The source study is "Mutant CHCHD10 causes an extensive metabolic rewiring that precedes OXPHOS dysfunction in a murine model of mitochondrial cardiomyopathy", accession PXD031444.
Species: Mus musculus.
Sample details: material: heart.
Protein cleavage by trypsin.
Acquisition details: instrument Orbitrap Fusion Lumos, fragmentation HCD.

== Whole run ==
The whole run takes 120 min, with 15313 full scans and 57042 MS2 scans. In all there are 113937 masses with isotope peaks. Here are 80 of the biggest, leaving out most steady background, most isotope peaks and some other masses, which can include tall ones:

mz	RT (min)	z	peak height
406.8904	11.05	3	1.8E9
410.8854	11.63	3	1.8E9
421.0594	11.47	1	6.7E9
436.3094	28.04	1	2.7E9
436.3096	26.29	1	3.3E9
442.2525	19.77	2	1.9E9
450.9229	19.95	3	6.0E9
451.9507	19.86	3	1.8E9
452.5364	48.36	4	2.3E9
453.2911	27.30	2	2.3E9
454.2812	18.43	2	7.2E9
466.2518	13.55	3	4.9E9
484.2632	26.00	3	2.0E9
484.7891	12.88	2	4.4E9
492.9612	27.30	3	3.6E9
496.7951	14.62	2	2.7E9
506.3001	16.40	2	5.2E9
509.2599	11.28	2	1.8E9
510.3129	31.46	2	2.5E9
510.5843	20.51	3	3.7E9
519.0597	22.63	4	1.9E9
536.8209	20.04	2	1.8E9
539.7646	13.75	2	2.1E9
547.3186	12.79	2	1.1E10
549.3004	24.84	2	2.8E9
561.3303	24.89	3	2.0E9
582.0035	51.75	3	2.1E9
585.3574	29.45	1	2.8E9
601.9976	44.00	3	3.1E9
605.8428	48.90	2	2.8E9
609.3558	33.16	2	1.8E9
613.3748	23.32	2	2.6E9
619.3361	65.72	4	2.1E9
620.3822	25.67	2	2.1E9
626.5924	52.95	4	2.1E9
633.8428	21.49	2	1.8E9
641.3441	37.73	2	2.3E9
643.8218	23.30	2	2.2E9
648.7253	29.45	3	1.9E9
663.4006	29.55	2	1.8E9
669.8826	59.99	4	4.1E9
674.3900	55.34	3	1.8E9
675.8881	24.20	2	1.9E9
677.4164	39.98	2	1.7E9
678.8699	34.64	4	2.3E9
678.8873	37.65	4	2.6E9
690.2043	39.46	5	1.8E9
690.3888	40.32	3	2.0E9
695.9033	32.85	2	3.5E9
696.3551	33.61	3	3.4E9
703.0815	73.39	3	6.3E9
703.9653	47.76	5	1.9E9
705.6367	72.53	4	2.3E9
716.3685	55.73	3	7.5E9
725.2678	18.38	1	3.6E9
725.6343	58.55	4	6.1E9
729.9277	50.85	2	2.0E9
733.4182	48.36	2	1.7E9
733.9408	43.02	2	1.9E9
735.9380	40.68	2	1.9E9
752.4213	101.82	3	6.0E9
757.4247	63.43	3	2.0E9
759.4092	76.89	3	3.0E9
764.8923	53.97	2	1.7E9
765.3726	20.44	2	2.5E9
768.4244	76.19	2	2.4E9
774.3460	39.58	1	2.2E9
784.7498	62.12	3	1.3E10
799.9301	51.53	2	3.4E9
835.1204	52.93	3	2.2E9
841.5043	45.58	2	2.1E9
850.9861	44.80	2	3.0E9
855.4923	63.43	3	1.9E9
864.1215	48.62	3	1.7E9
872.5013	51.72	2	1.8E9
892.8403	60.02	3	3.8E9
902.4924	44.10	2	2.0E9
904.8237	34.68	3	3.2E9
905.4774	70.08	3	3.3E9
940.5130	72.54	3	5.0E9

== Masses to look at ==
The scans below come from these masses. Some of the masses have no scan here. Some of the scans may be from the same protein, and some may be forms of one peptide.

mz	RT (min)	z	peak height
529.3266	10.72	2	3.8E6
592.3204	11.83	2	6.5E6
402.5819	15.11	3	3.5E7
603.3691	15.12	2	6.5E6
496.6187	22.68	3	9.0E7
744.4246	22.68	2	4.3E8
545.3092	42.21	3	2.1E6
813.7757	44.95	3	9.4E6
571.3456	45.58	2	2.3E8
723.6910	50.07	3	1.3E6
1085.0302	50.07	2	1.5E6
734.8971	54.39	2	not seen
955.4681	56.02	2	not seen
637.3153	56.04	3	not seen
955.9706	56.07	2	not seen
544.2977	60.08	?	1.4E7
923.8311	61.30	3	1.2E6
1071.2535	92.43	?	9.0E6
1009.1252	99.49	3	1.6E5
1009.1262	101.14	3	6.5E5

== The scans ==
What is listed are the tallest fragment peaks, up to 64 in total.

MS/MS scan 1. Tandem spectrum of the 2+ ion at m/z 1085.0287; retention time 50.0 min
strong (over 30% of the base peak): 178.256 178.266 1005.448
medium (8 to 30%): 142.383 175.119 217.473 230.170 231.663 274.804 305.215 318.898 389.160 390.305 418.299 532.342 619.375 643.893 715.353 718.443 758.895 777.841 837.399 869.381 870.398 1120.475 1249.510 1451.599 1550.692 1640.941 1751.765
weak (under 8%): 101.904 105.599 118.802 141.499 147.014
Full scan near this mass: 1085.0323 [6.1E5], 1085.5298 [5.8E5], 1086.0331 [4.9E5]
Matched peaks: 1005.448 is y8 | 418.299 is b1 | 532.342 is b2 | 718.443 is b4 | 619.375 is b3 | 390.305 is a1 | 1550.692 is y13 | 1751.765 is y15 | 389.160 is y3-NH3 | 1120.475 is y9 | 1249.510 is y10 | 305.215 is intact tag | 175.119 is y1
Best hit: (tmtpro)-LNSVTTEDTATYYC(cam)AR
Estimated confidence: 0.99
Source protein: a variant or close relative of Ig-like domain-containing protein (Q9DCD9)

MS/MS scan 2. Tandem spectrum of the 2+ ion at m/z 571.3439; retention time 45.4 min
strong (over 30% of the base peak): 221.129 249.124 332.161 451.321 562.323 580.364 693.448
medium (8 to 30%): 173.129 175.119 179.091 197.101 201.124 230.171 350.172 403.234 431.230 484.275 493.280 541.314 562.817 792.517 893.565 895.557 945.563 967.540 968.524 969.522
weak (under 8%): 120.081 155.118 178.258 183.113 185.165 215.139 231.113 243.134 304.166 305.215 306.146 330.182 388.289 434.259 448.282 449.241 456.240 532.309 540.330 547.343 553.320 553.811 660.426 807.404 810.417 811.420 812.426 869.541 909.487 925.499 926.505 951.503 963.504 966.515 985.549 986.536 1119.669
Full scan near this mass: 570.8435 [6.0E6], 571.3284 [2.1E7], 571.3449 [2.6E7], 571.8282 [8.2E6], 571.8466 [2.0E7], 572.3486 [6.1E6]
Matched peaks: 562.323 is b5 | 580.364 is y2 | 693.448 is y3 | 332.161 is b3-H2O | 221.129 is a2 | 451.321 is y1 | 249.124 is b2 | 350.172 is b3 | 173.129 is internal TV-CO | 792.517 is y4 | 431.230 is b4-H2O | 201.124 is internal TV | 893.565 is y5 | 231.113 is b2-H2O | 120.081 is imm F | 305.215 is intact tag | 215.139 is internal IE-CO | 243.134 is internal IE | 449.241 is b4 | 183.113 is internal TV-H2O
Best hit: TFTVIEK(tmtpro)
Estimated confidence: 0.98
Source protein: Delta(3,5)-Delta(2,4)-dienoyl-CoA isomerase, mitochondrial (Ech1, O35459)

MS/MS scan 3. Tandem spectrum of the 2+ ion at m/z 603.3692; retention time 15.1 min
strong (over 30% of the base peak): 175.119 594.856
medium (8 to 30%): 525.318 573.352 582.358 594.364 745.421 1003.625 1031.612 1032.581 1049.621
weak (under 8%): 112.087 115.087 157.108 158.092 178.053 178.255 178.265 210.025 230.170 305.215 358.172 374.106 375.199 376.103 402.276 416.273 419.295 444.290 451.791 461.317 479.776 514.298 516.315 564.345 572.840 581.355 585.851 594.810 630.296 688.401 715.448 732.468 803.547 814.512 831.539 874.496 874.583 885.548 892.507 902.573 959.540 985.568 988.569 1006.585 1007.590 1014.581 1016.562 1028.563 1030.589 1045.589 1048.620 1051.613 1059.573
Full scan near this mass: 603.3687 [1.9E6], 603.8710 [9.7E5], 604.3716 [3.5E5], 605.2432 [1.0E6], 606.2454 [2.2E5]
Matched peaks: 594.856 is precursor-NH3^2 | 175.119 is y1 | 1031.612 is b7 | 594.364 is precursor-H2O^2 | 1003.625 is a7 | 745.421 is y7 | 516.315 is b7^2 | 814.512 is b5-NH3 | 902.573 is b6 | 715.448 is b4-NH3 | 461.317 is b1 | 1014.581 is b7-NH3 | 158.092 is y1-NH3 | 831.539 is b5 | 112.087 is imm R-NH3 | 874.583 is a6 | 885.548 is b6-NH3 | 803.547 is a5 | 416.273 is b5^2 | 157.108 is y1-H2O | 732.468 is b4 | 375.199 is y3 | 451.791 is b6^2 | 358.172 is y3-NH3 | 305.215 is intact tag | 688.401 is y6
Best hit: (tmtpro)-RGTLVAER
Estimated confidence: 0.99
Source protein: Coronin-1B (Coro1b, Q9WUM3)

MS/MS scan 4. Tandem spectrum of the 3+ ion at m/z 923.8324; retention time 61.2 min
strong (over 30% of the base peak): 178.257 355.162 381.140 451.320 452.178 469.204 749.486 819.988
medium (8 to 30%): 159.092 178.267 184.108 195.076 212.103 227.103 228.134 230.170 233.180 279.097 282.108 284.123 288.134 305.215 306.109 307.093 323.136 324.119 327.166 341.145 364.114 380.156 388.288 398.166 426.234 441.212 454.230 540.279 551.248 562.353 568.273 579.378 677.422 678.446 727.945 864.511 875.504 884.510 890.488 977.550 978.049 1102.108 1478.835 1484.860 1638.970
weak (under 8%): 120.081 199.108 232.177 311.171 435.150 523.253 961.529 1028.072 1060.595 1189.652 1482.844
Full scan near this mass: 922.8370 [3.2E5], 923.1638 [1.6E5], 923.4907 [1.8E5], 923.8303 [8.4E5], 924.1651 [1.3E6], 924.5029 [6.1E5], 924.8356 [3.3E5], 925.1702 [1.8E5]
Matched peaks: 819.988 is y10^2 | 452.178 is b5-NH3 | 469.204 is b5 | 451.320 is y1 | 381.140 is b4-NH3 | 355.162 is internal PEGA | 749.486 is y4 | 212.103 is b2 | 324.119 is b3-NH3 | 579.378 is y2 | 195.076 is b2-NH3 | 568.273 is b6 | 341.145 is b3 | 284.123 is internal PEG | 884.510 is y11^2 | 441.212 is a5 | 875.504 is y11-H2O^2 | 398.166 is b4 | 677.422 is y7^2 | 159.092 is imm W | 540.279 is a6 | 890.488 is internal PSTGK(tmtpro)D | 305.215 is intact tag | 978.049 is y12^2 isotope | 288.134 is internal TW | 184.108 is a2 | 454.230 is internal PEGAV | 1638.970 is y10 | 551.248 is b6-NH3 | 323.136 is b3-H2O | 562.353 is y2-NH3 | 678.446 is y3 | 727.945 is y8^2 | 227.103 is internal PE | 864.511 is y5 | 977.550 is y12^2 | 380.156 is b4-H2O | 228.134 is internal VQ | 120.081 is imm F | 1028.072 is y13^2 | 199.108 is internal PE-CO
Best hit: NPEGAVFTWEPSTGK(tmtpro)DAVQK(tmtpro)
Estimated confidence: 0.99
Source protein: Ig-like domain-containing protein (Q9DCD9)

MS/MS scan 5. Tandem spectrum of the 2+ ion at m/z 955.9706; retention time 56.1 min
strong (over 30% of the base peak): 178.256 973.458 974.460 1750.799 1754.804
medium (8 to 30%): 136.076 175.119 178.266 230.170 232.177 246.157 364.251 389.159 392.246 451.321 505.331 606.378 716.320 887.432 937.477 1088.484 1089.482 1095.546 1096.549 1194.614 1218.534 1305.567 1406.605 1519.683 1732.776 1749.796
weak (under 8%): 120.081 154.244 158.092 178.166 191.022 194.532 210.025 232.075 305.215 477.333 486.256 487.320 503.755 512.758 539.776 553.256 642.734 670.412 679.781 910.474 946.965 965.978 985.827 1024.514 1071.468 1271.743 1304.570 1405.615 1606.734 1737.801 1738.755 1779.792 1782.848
Matched peaks: 974.460 is y8 isotope | 973.458 is y8 | 392.246 is b1 | 175.119 is y1 | 606.378 is b3 | 1096.549 is b8 isotope | 1089.482 is y9 isotope | 937.477 is b6 | 716.320 is y5 | 505.331 is b2 | 1095.546 is b8 | 1194.614 is b9 | 1305.567 is y11 isotope | 136.076 is imm Y | 246.157 is y2 | 1088.484 is y9 | 389.159 is y3-NH3 | 364.251 is a1 | 305.215 is intact tag | 1024.514 is b7 | 487.320 is b2-H2O | 120.081 is imm F | 1405.615 is y12 | 946.965 is precursor-NH3^2 | 477.333 is a2 | 1304.570 is y11 | 553.256 is y4 | 158.092 is y1-NH3
Best hit: (tmtpro)-SLTSEDSAVYFC(cam)AR with an M+1 precursor
Estimated confidence: 0.99
Source protein: Ig-like domain-containing protein (Q9DCD9) (or a close relative)

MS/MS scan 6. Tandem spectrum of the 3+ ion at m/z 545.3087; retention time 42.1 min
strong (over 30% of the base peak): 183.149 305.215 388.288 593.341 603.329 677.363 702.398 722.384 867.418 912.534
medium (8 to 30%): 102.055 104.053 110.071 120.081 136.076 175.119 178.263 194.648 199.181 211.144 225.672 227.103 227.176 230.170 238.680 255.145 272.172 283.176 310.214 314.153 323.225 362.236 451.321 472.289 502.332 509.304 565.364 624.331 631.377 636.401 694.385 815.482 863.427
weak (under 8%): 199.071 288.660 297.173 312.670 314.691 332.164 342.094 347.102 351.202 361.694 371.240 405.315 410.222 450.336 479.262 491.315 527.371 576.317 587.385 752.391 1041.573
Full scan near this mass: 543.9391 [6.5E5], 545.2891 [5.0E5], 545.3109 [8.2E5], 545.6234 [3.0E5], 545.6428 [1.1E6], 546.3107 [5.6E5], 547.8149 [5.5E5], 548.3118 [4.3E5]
Matched peaks: 702.398 is y6 | 912.534 is y8 | 603.329 is y5 | 305.215 is intact tag | 722.384 is b3 | 593.341 is b2 | 472.289 is y4 | 255.145 is y2-NH3 | 815.482 is y7 | 272.172 is y2 | 104.053 is imm M | 175.119 is y1 | 102.055 is imm E | 694.385 is a3 | 310.214 is internal PIV | 314.153 is internal VMT-H2O | 410.222 is b4^2 | 576.317 is b2-NH3 | 371.240 is y3 | 288.660 is b2-NH3^2 | 405.315 is a1 | 332.164 is internal VMT | 297.173 is b2^2 | 1041.573 is y9 | 361.694 is b3^2
Best hit: K(tmtpro)C(cam)EPIVMTVPR
Estimated confidence: 0.95
Source protein: Coronin-1B (Coro1b, Q9WUM3)

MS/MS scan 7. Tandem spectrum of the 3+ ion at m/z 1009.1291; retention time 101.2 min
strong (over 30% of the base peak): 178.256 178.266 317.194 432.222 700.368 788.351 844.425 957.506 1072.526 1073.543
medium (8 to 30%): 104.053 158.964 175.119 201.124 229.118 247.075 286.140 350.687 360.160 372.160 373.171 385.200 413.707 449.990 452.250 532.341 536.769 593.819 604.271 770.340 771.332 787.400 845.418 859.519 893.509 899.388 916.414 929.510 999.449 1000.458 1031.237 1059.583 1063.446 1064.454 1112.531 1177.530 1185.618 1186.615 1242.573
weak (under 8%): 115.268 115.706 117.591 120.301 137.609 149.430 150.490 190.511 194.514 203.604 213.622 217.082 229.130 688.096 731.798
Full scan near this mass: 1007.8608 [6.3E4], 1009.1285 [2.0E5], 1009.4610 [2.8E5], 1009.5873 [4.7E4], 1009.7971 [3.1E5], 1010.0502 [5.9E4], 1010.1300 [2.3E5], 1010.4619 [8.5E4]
Matched peaks: 788.351 is y8 | 1072.526 is b7 | 844.425 is b5 | 700.368 is b3 | 317.194 is y3 | 432.222 is y4 | 957.506 is b6 | 175.119 is y1 | 916.414 is y9 | 899.388 is y9-NH3 | 893.509 is b6-CH4SO | 360.160 is internal DLM | 1112.531 is y11-CH4SO | 787.400 is b4 | 452.250 is b1 | 1186.615 is b8 isotope | 771.332 is y8-NH3 | 201.124 is internal ID-CO | 1185.618 is b8 | 604.271 is y6 | 104.053 is imm M | 1000.458 is y10-CH4SO isotope | 286.140 is internal GID | 999.449 is y10-CH4SO | 229.118 is internal ID | 373.171 is internal SGID | 770.340 is y8-H2O | 929.510 is a6 | 1063.446 is y10 | 247.075 is internal MD | 229.130 is y2-NH3 | 217.082 is internal SE
Best hit: (tmtpro)-M(ox)FTSGIDLMDMASELM(ox)QPSGDDAAR
Estimated confidence: 0.80
Other candidates: (tmtpro)-M(ox)FTSGIDLMDM(ox)ASELMQPSGDDAAR (confidence 0.10); (tmtpro)-M(ox)FTSGIDLM(ox)DMASELMQPSGDDAAR (confidence 0.05)
Source protein: Delta(3,5)-Delta(2,4)-dienoyl-CoA isomerase, mitochondrial (Ech1, O35459)

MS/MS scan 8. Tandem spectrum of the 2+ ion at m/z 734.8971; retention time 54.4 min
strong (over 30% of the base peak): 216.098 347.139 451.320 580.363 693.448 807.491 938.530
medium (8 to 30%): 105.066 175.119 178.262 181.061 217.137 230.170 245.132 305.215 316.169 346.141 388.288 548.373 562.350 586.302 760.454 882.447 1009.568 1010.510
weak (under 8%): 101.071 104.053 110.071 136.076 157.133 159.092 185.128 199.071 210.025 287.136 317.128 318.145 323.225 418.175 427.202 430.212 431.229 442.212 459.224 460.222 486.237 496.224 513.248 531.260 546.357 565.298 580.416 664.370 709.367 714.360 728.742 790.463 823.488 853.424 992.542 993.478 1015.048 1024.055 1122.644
Matched peaks: 216.098 is b2 | 580.363 is y2 | 451.320 is y1 | 347.139 is b3 | 807.491 is y4 | 938.530 is y5 | 693.448 is y3 | 1009.568 is y6 | 245.132 is internal ML | 316.169 is internal MLA | 305.215 is intact tag | 217.137 is internal ML-CO | 562.350 is y2-H2O | 460.222 is b4 | 531.260 is b5 | 101.071 is imm Q | 790.463 is y4-NH3 | 199.071 is b2-NH3 | 317.128 is internal AMN | 513.248 is b5-H2O | 442.212 is b4-H2O | 157.133 is internal LA-CO | 1122.644 is y7 | 104.053 is imm M | 185.128 is internal LA | 430.212 is internal LAMN | 992.542 is y6-NH3
Best hit: SQMLAMNIEK(tmtpro)
Estimated confidence: 0.99
Source protein: Eukaryotic translation initiation factor 3 subunit E (Eif3e, P60229)

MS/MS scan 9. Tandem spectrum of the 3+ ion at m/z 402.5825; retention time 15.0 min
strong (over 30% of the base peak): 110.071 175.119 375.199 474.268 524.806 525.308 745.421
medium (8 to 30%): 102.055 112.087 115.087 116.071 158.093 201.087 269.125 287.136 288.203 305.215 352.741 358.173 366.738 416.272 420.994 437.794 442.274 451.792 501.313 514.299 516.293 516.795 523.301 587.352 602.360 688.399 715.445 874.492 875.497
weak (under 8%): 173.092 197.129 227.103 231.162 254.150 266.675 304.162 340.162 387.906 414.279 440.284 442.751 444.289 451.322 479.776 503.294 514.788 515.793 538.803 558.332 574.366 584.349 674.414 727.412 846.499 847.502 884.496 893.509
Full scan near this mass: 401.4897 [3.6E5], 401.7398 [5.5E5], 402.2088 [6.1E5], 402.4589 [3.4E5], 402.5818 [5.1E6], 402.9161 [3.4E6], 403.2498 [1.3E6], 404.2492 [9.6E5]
Same neutral mass as scan 3, in a different charge state and at about the same time. Recurring here: scan 3's b5^2, b6^2, y1, y3, y6 and y7.
Matched peaks: 175.119 is y1 | 745.421 is y7 | 474.268 is y4 | 375.199 is y3 | 602.360 is b3-NH3 | 587.352 is y5 | 158.093 is y1-NH3 | 416.272 is b5^2 | 112.087 is imm R-NH3 | 451.792 is b6^2 | 358.173 is y3-NH3 | 366.738 is b4^2 | 102.055 is imm E | 201.087 is internal AE | 287.136 is y2-NH3 | 715.445 is b4-NH3 | 688.399 is y6 | 501.313 is b2-NH3 | 305.215 is intact tag | 304.162 is y2 | 231.162 is b1^2 | 727.412 is y7-H2O | 173.092 is internal AE-CO
Best hit: (tmtpro)-RGTLVAER
Estimated confidence: 0.99
Source protein: Coronin-1B (Coro1b, Q9WUM3)

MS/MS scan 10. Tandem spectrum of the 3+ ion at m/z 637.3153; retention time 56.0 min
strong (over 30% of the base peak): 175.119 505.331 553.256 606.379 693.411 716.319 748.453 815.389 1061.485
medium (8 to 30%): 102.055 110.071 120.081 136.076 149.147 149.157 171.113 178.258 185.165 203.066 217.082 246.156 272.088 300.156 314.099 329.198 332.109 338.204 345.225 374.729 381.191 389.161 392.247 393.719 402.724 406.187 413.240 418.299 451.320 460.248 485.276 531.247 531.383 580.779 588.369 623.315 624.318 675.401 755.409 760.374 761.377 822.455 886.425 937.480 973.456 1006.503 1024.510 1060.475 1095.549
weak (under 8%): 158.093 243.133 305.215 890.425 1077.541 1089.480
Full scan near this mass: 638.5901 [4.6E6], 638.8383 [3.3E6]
Matched peaks: 716.319 is y5 | 606.379 is b3 | 815.389 is y6 | 553.256 is y4 | 505.331 is b2 | 175.119 is y1 | 693.411 is b4 | 120.081 is imm F | 675.401 is b4-H2O | 392.247 is b1 | 406.187 is y3 | 886.425 is y7 | 102.055 is imm E | 136.076 is imm Y | 588.369 is b3-H2O | 1095.549 is b8 | 217.082 is internal SE | 822.455 is b5 | 1006.503 is b7-H2O | 937.480 is b6 | 332.109 is internal SED | 389.161 is y3-NH3 | 246.156 is y2 | 314.099 is internal SED-H2O | 973.456 is y8 | 203.066 is internal DS | 1024.510 is b7 | 171.113 is internal AV | 305.215 is intact tag | 1077.541 is b8-H2O | 158.093 is y1-NH3
Best hit: (tmtpro)-SLTSEDSAVYFC(cam)AR
Estimated confidence: 0.99
Source protein: Ig-like domain-containing protein (Q9DCD9) (or a close relative)

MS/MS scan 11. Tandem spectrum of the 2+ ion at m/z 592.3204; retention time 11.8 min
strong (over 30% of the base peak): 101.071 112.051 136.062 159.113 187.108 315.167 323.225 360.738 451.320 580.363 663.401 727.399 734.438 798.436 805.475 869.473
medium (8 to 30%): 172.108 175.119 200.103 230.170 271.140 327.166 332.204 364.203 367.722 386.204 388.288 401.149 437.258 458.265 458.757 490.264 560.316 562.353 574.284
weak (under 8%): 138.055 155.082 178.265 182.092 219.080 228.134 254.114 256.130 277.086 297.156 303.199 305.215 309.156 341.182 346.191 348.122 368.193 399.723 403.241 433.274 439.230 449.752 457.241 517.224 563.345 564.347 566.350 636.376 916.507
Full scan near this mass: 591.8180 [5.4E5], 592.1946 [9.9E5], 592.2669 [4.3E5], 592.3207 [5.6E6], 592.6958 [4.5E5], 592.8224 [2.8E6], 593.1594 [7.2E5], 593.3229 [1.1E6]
Matched peaks: 451.320 is y1 | 580.363 is y2 | 159.113 is a2 | 734.438 is y4-CH4SO | 315.167 is b3 | 663.401 is y3-CH4SO | 805.475 is y5-CH4SO | 798.436 is y4 | 727.399 is y3 | 101.071 is imm Q | 187.108 is b2 | 869.473 is y5 | 490.264 is y6-H2O^2 | 386.204 is b4 | 562.353 is y2-H2O | 271.140 is internal QAA | 367.722 is y4-CH4SO^2 | 305.215 is intact tag | 368.193 is b4-H2O | 457.241 is b5 | 439.230 is b5-H2O | 348.122 is internal AM(ox)E | 297.156 is b3-H2O | 399.723 is y4^2
Best hit: SVQAAM(ox)EK(tmtpro)
Estimated confidence: 0.99
Source protein: Delta(3,5)-Delta(2,4)-dienoyl-CoA isomerase, mitochondrial (Ech1, O35459)

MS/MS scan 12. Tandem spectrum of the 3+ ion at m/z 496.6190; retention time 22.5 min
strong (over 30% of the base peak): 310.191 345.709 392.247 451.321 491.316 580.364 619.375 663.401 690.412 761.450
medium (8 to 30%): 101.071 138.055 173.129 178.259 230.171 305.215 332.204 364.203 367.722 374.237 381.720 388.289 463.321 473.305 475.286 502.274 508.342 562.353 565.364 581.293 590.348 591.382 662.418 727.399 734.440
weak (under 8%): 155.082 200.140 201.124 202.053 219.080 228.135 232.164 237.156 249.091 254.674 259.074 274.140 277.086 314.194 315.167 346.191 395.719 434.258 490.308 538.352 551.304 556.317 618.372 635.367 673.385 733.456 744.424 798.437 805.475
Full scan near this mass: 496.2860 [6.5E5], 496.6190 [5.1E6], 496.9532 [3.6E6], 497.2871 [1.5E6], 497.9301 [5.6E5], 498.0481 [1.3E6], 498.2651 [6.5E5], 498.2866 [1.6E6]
Against scan 11, the neutral mass is about 304.21 Da heavier. Shared peaks include that scan's y1, y2, y3 and y4. Moved by the same mass: scan 11's b2 to 491.316, b3 to 619.375, b4 to 690.412, b5 to 761.450.
Matched peaks: 619.375 is b3 | 451.321 is y1 | 491.316 is b2 | 580.364 is y2 | 690.412 is b4 | 392.247 is b1 | 663.401 is y3-CH4SO | 761.450 is b5 | 727.399 is y3 | 562.353 is y2-H2O | 332.204 is y3-CH4SO^2 | 101.071 is imm Q | 305.215 is intact tag | 734.440 is y4-CH4SO | 473.305 is b2-H2O | 475.286 is precursor-CH4SO^3 | 463.321 is a2 | 364.203 is y3^2 | 662.418 is a4 | 591.382 is a3 | 200.140 is internal VQ-CO | 673.385 is b4-NH3 | 744.424 is b5-NH3 | 277.086 is internal M(ox)E | 219.080 is internal AM(ox) | 798.437 is y4 | 805.475 is y5-CH4SO | 249.091 is internal M(ox)E-CO | 228.135 is internal VQ | 733.456 is a5 | 259.074 is internal M(ox)E-H2O
Best hit: (tmtpro)-SVQAAM(ox)EK(tmtpro)
Estimated confidence: 0.99
Source protein: Delta(3,5)-Delta(2,4)-dienoyl-CoA isomerase, mitochondrial (Ech1, O35459)

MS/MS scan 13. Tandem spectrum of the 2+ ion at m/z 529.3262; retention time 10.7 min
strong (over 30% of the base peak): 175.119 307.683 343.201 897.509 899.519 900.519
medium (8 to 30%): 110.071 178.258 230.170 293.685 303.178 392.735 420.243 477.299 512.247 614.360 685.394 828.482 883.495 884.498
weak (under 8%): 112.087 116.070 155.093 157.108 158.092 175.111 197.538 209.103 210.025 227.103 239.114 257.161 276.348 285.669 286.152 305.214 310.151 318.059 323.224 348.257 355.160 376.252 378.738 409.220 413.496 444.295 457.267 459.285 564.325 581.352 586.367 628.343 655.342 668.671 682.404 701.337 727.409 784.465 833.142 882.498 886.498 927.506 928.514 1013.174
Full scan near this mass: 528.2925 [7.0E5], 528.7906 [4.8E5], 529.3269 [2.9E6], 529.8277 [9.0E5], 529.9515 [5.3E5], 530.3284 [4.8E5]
Matched peaks: 175.119 is y1 | 343.201 is b4^2 | 110.071 is imm H | 392.735 is b5^2 | 685.394 is b4 | 477.299 is b2 | 614.360 is b3 | 305.214 is intact tag | 158.092 is y1-NH3 | 581.352 is y5 | 784.465 is b5 | 376.252 is b1 | 682.404 is y6 | 310.151 is internal THA | 564.325 is y5-NH3 | 409.220 is internal THAV | 112.087 is imm R-NH3 | 586.367 is a3 | 157.108 is y1-H2O | 444.295 is y4 | 348.257 is a1 | 257.161 is y2-NH3 | 459.285 is b2-H2O
Best hit: (tmtpro)-ATHAVVR
Estimated confidence: 0.99
Source protein: N(G),N(G)-dimethylarginine dimethylaminohydrolase 1 (Ddah1, Q9CWS0)

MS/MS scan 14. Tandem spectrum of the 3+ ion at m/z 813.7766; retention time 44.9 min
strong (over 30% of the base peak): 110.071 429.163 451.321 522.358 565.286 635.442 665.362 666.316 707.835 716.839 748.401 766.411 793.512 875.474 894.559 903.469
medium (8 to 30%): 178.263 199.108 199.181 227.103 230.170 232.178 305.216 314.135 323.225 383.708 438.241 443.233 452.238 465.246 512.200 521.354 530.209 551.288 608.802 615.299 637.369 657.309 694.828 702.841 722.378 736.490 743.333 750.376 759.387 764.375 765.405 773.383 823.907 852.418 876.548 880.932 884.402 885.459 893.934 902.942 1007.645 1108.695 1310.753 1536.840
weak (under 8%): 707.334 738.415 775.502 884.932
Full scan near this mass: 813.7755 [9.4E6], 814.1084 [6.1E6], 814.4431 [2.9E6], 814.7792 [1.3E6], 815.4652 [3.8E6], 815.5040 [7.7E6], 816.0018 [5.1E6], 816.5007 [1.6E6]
Matched peaks: 766.411 is b4 | 522.358 is y2 | 903.469 is b5 | 666.316 is b9^2 | 707.835 is b10-H2O^2 | 793.512 is y5 | 894.559 is y6 | 451.321 is y1 | 665.362 is b3 | 748.401 is b4-H2O | 110.071 is imm H | 429.163 is internal PESD | 875.474 is a5 | 716.839 is b10^2 | 565.286 is b7^2 | 635.442 is y3 | 893.934 is b14-H2O^2 | 227.103 is internal PE | 736.490 is y4 | 1007.645 is y7 | 885.459 is b5-H2O | 452.238 is b5^2 | 764.375 is b11-H2O^2 | 465.246 is b1 | 443.233 is b5-H2O^2 | 314.135 is internal PES | 773.383 is b11^2 | 1310.753 is y10 | 199.108 is internal PE-CO | 305.216 is intact tag | 1108.695 is y8 | 637.369 is a3 | 657.309 is b9-H2O^2 | 852.418 is b13^2 | 530.209 is internal PESDT | 876.548 is y6-H2O | 823.907 is b12^2 | 902.942 is b14^2 | 1536.840 is y12 | 608.802 is b8^2 | 738.415 is a4 | 775.502 is y5-H2O
Best hit: (tmtpro)-C(cam)TVTHPESDTLTGTIAK(tmtpro)
Estimated confidence: 0.99
Source protein: Ig-like domain-containing protein (Q9DCD9)

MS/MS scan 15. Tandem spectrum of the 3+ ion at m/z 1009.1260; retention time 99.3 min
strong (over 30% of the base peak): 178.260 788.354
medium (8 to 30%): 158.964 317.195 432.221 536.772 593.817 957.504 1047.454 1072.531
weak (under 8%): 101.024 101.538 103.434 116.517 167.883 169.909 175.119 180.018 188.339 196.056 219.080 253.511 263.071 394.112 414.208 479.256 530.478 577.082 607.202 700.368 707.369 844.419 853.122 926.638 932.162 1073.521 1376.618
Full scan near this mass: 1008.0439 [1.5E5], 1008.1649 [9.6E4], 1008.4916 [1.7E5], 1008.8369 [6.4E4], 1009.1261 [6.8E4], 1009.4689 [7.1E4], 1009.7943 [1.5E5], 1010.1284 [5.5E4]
Matched peaks: 788.354 is y8 | 1072.531 is b7 | 317.195 is y3 | 1047.454 is y10 | 432.221 is y4 | 957.504 is b6 | 844.419 is b5 | 175.119 is y1 | 414.208 is y4-H2O | 700.368 is b3 | 394.112 is internal M(ox)DM | 1376.618 is y13
Best hit: (tmtpro)-M(ox)FTSGIDLM(ox)DMASELMQPSGDDAAR
Estimated confidence: 0.50
Other candidates: (tmtpro)-M(ox)FTSGIDLMDM(ox)ASELMQPSGDDAAR (confidence 0.40)
Source protein: Delta(3,5)-Delta(2,4)-dienoyl-CoA isomerase, mitochondrial (Ech1, O35459)

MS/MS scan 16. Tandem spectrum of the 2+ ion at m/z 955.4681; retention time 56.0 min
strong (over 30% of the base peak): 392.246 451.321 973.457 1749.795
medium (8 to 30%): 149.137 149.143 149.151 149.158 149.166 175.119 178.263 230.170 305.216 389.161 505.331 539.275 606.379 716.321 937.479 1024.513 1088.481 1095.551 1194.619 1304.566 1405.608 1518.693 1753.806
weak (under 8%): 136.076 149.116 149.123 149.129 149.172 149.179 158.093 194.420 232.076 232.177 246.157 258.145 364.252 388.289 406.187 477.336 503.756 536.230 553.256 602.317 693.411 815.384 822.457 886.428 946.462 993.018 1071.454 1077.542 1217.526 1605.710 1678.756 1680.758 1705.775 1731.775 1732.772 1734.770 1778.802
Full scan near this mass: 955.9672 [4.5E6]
Same neutral mass as scan 10, in a different charge state and at about the same time. Shared peaks include that scan's y1, y2, y3, y4, y5, y6, y7 and y8.
Matched peaks: 973.457 is y8 | 392.246 is b1 | 175.119 is y1 | 1405.608 is y12 | 1088.481 is y9 | 505.331 is b2 | 937.479 is b6 | 305.216 is intact tag | 1095.551 is b8 | 1304.566 is y11 | 716.321 is y5 | 389.161 is y3-NH3 | 1518.693 is y13 | 1194.619 is b9 | 606.379 is b3 | 1024.513 is b7 | 886.428 is y7 | 364.252 is a1 | 136.076 is imm Y | 246.157 is y2 | 946.462 is precursor-H2O^2 | 815.384 is y6 | 406.187 is y3 | 258.145 is internal SAV | 477.336 is a2 | 822.457 is b5 | 553.256 is y4 | 536.230 is y4-NH3 | 693.411 is b4 | 232.076 is internal C(cam)A | 1217.526 is y10 | 1071.454 is y9-NH3 | 1077.542 is b8-H2O | 158.093 is y1-NH3
Best hit: (tmtpro)-SLTSEDSAVYFC(cam)AR
Estimated confidence: 0.99
Source protein: Ig-like domain-containing protein (Q9DCD9) (or a close relative)

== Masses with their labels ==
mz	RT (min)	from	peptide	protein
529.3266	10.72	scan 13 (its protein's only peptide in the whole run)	(tmtpro)-ATHAVVR	Ddah1 (rests on one peptide)
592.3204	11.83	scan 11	SVQAAM(ox)EK(tmtpro)	Ech1
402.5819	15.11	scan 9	(tmtpro)-RGTLVAER	Coro1b
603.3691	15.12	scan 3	(tmtpro)-RGTLVAER	Coro1b
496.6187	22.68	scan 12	(tmtpro)-SVQAAM(ox)EK(tmtpro)	Ech1
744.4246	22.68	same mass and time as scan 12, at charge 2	(tmtpro)-SVQAAM(ox)EK(tmtpro)	Ech1
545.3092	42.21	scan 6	K(tmtpro)C(cam)EPIVMTVPR	Coro1b
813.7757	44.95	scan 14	(tmtpro)-C(cam)TVTHPESDTLTGTIAK(tmtpro)	Ig-like domain-containing protein (Q9DCD9)
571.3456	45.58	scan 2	TFTVIEK(tmtpro)	Ech1
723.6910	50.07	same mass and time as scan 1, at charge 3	(tmtpro)-LNSVTTEDTATYYC(cam)AR	a variant or close relative of Ig-like domain-containing protein (Q9DCD9)
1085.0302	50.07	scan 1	(tmtpro)-LNSVTTEDTATYYC(cam)AR	a variant or close relative of Ig-like domain-containing protein (Q9DCD9)
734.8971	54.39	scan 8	SQMLAMNIEK(tmtpro)	Eif3e
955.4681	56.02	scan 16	(tmtpro)-SLTSEDSAVYFC(cam)AR	Ig-like domain-containing protein (Q9DCD9) (or a close relative)
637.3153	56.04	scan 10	(tmtpro)-SLTSEDSAVYFC(cam)AR	Ig-like domain-containing protein (Q9DCD9) (or a close relative)
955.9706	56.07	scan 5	(tmtpro)-SLTSEDSAVYFC(cam)AR with an M+1 precursor	Ig-like domain-containing protein (Q9DCD9) (or a close relative)
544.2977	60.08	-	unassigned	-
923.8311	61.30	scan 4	NPEGAVFTWEPSTGK(tmtpro)DAVQK(tmtpro)	Ig-like domain-containing protein (Q9DCD9)
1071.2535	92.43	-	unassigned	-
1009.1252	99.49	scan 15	(tmtpro)-M(ox)FTSGIDLM(ox)DMASELMQPSGDDAAR (site uncertain)	Ech1
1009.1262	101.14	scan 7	(tmtpro)-M(ox)FTSGIDLMDMASELM(ox)QPSGDDAAR (site uncertain)	Ech1

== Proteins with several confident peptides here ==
- Scans 1, 4, 5, 10, 14 and 16: 4 peptides of Ig-like domain-containing protein (Q9DCD9) or of its close relatives.
- Scans 2, 7, 11, 12 and 15: 3 peptides of Delta(3,5)-Delta(2,4)-dienoyl-CoA isomerase, mitochondrial (Ech1, O35459). These scans cover residues 112-136, 151-157 and 309-316 of its 327 residues.
- Scans 3, 6 and 9: 2 peptides of Coronin-1B (Coro1b, Q9WUM3). These scans cover residues 207-214 and 344-354 of its 484 residues.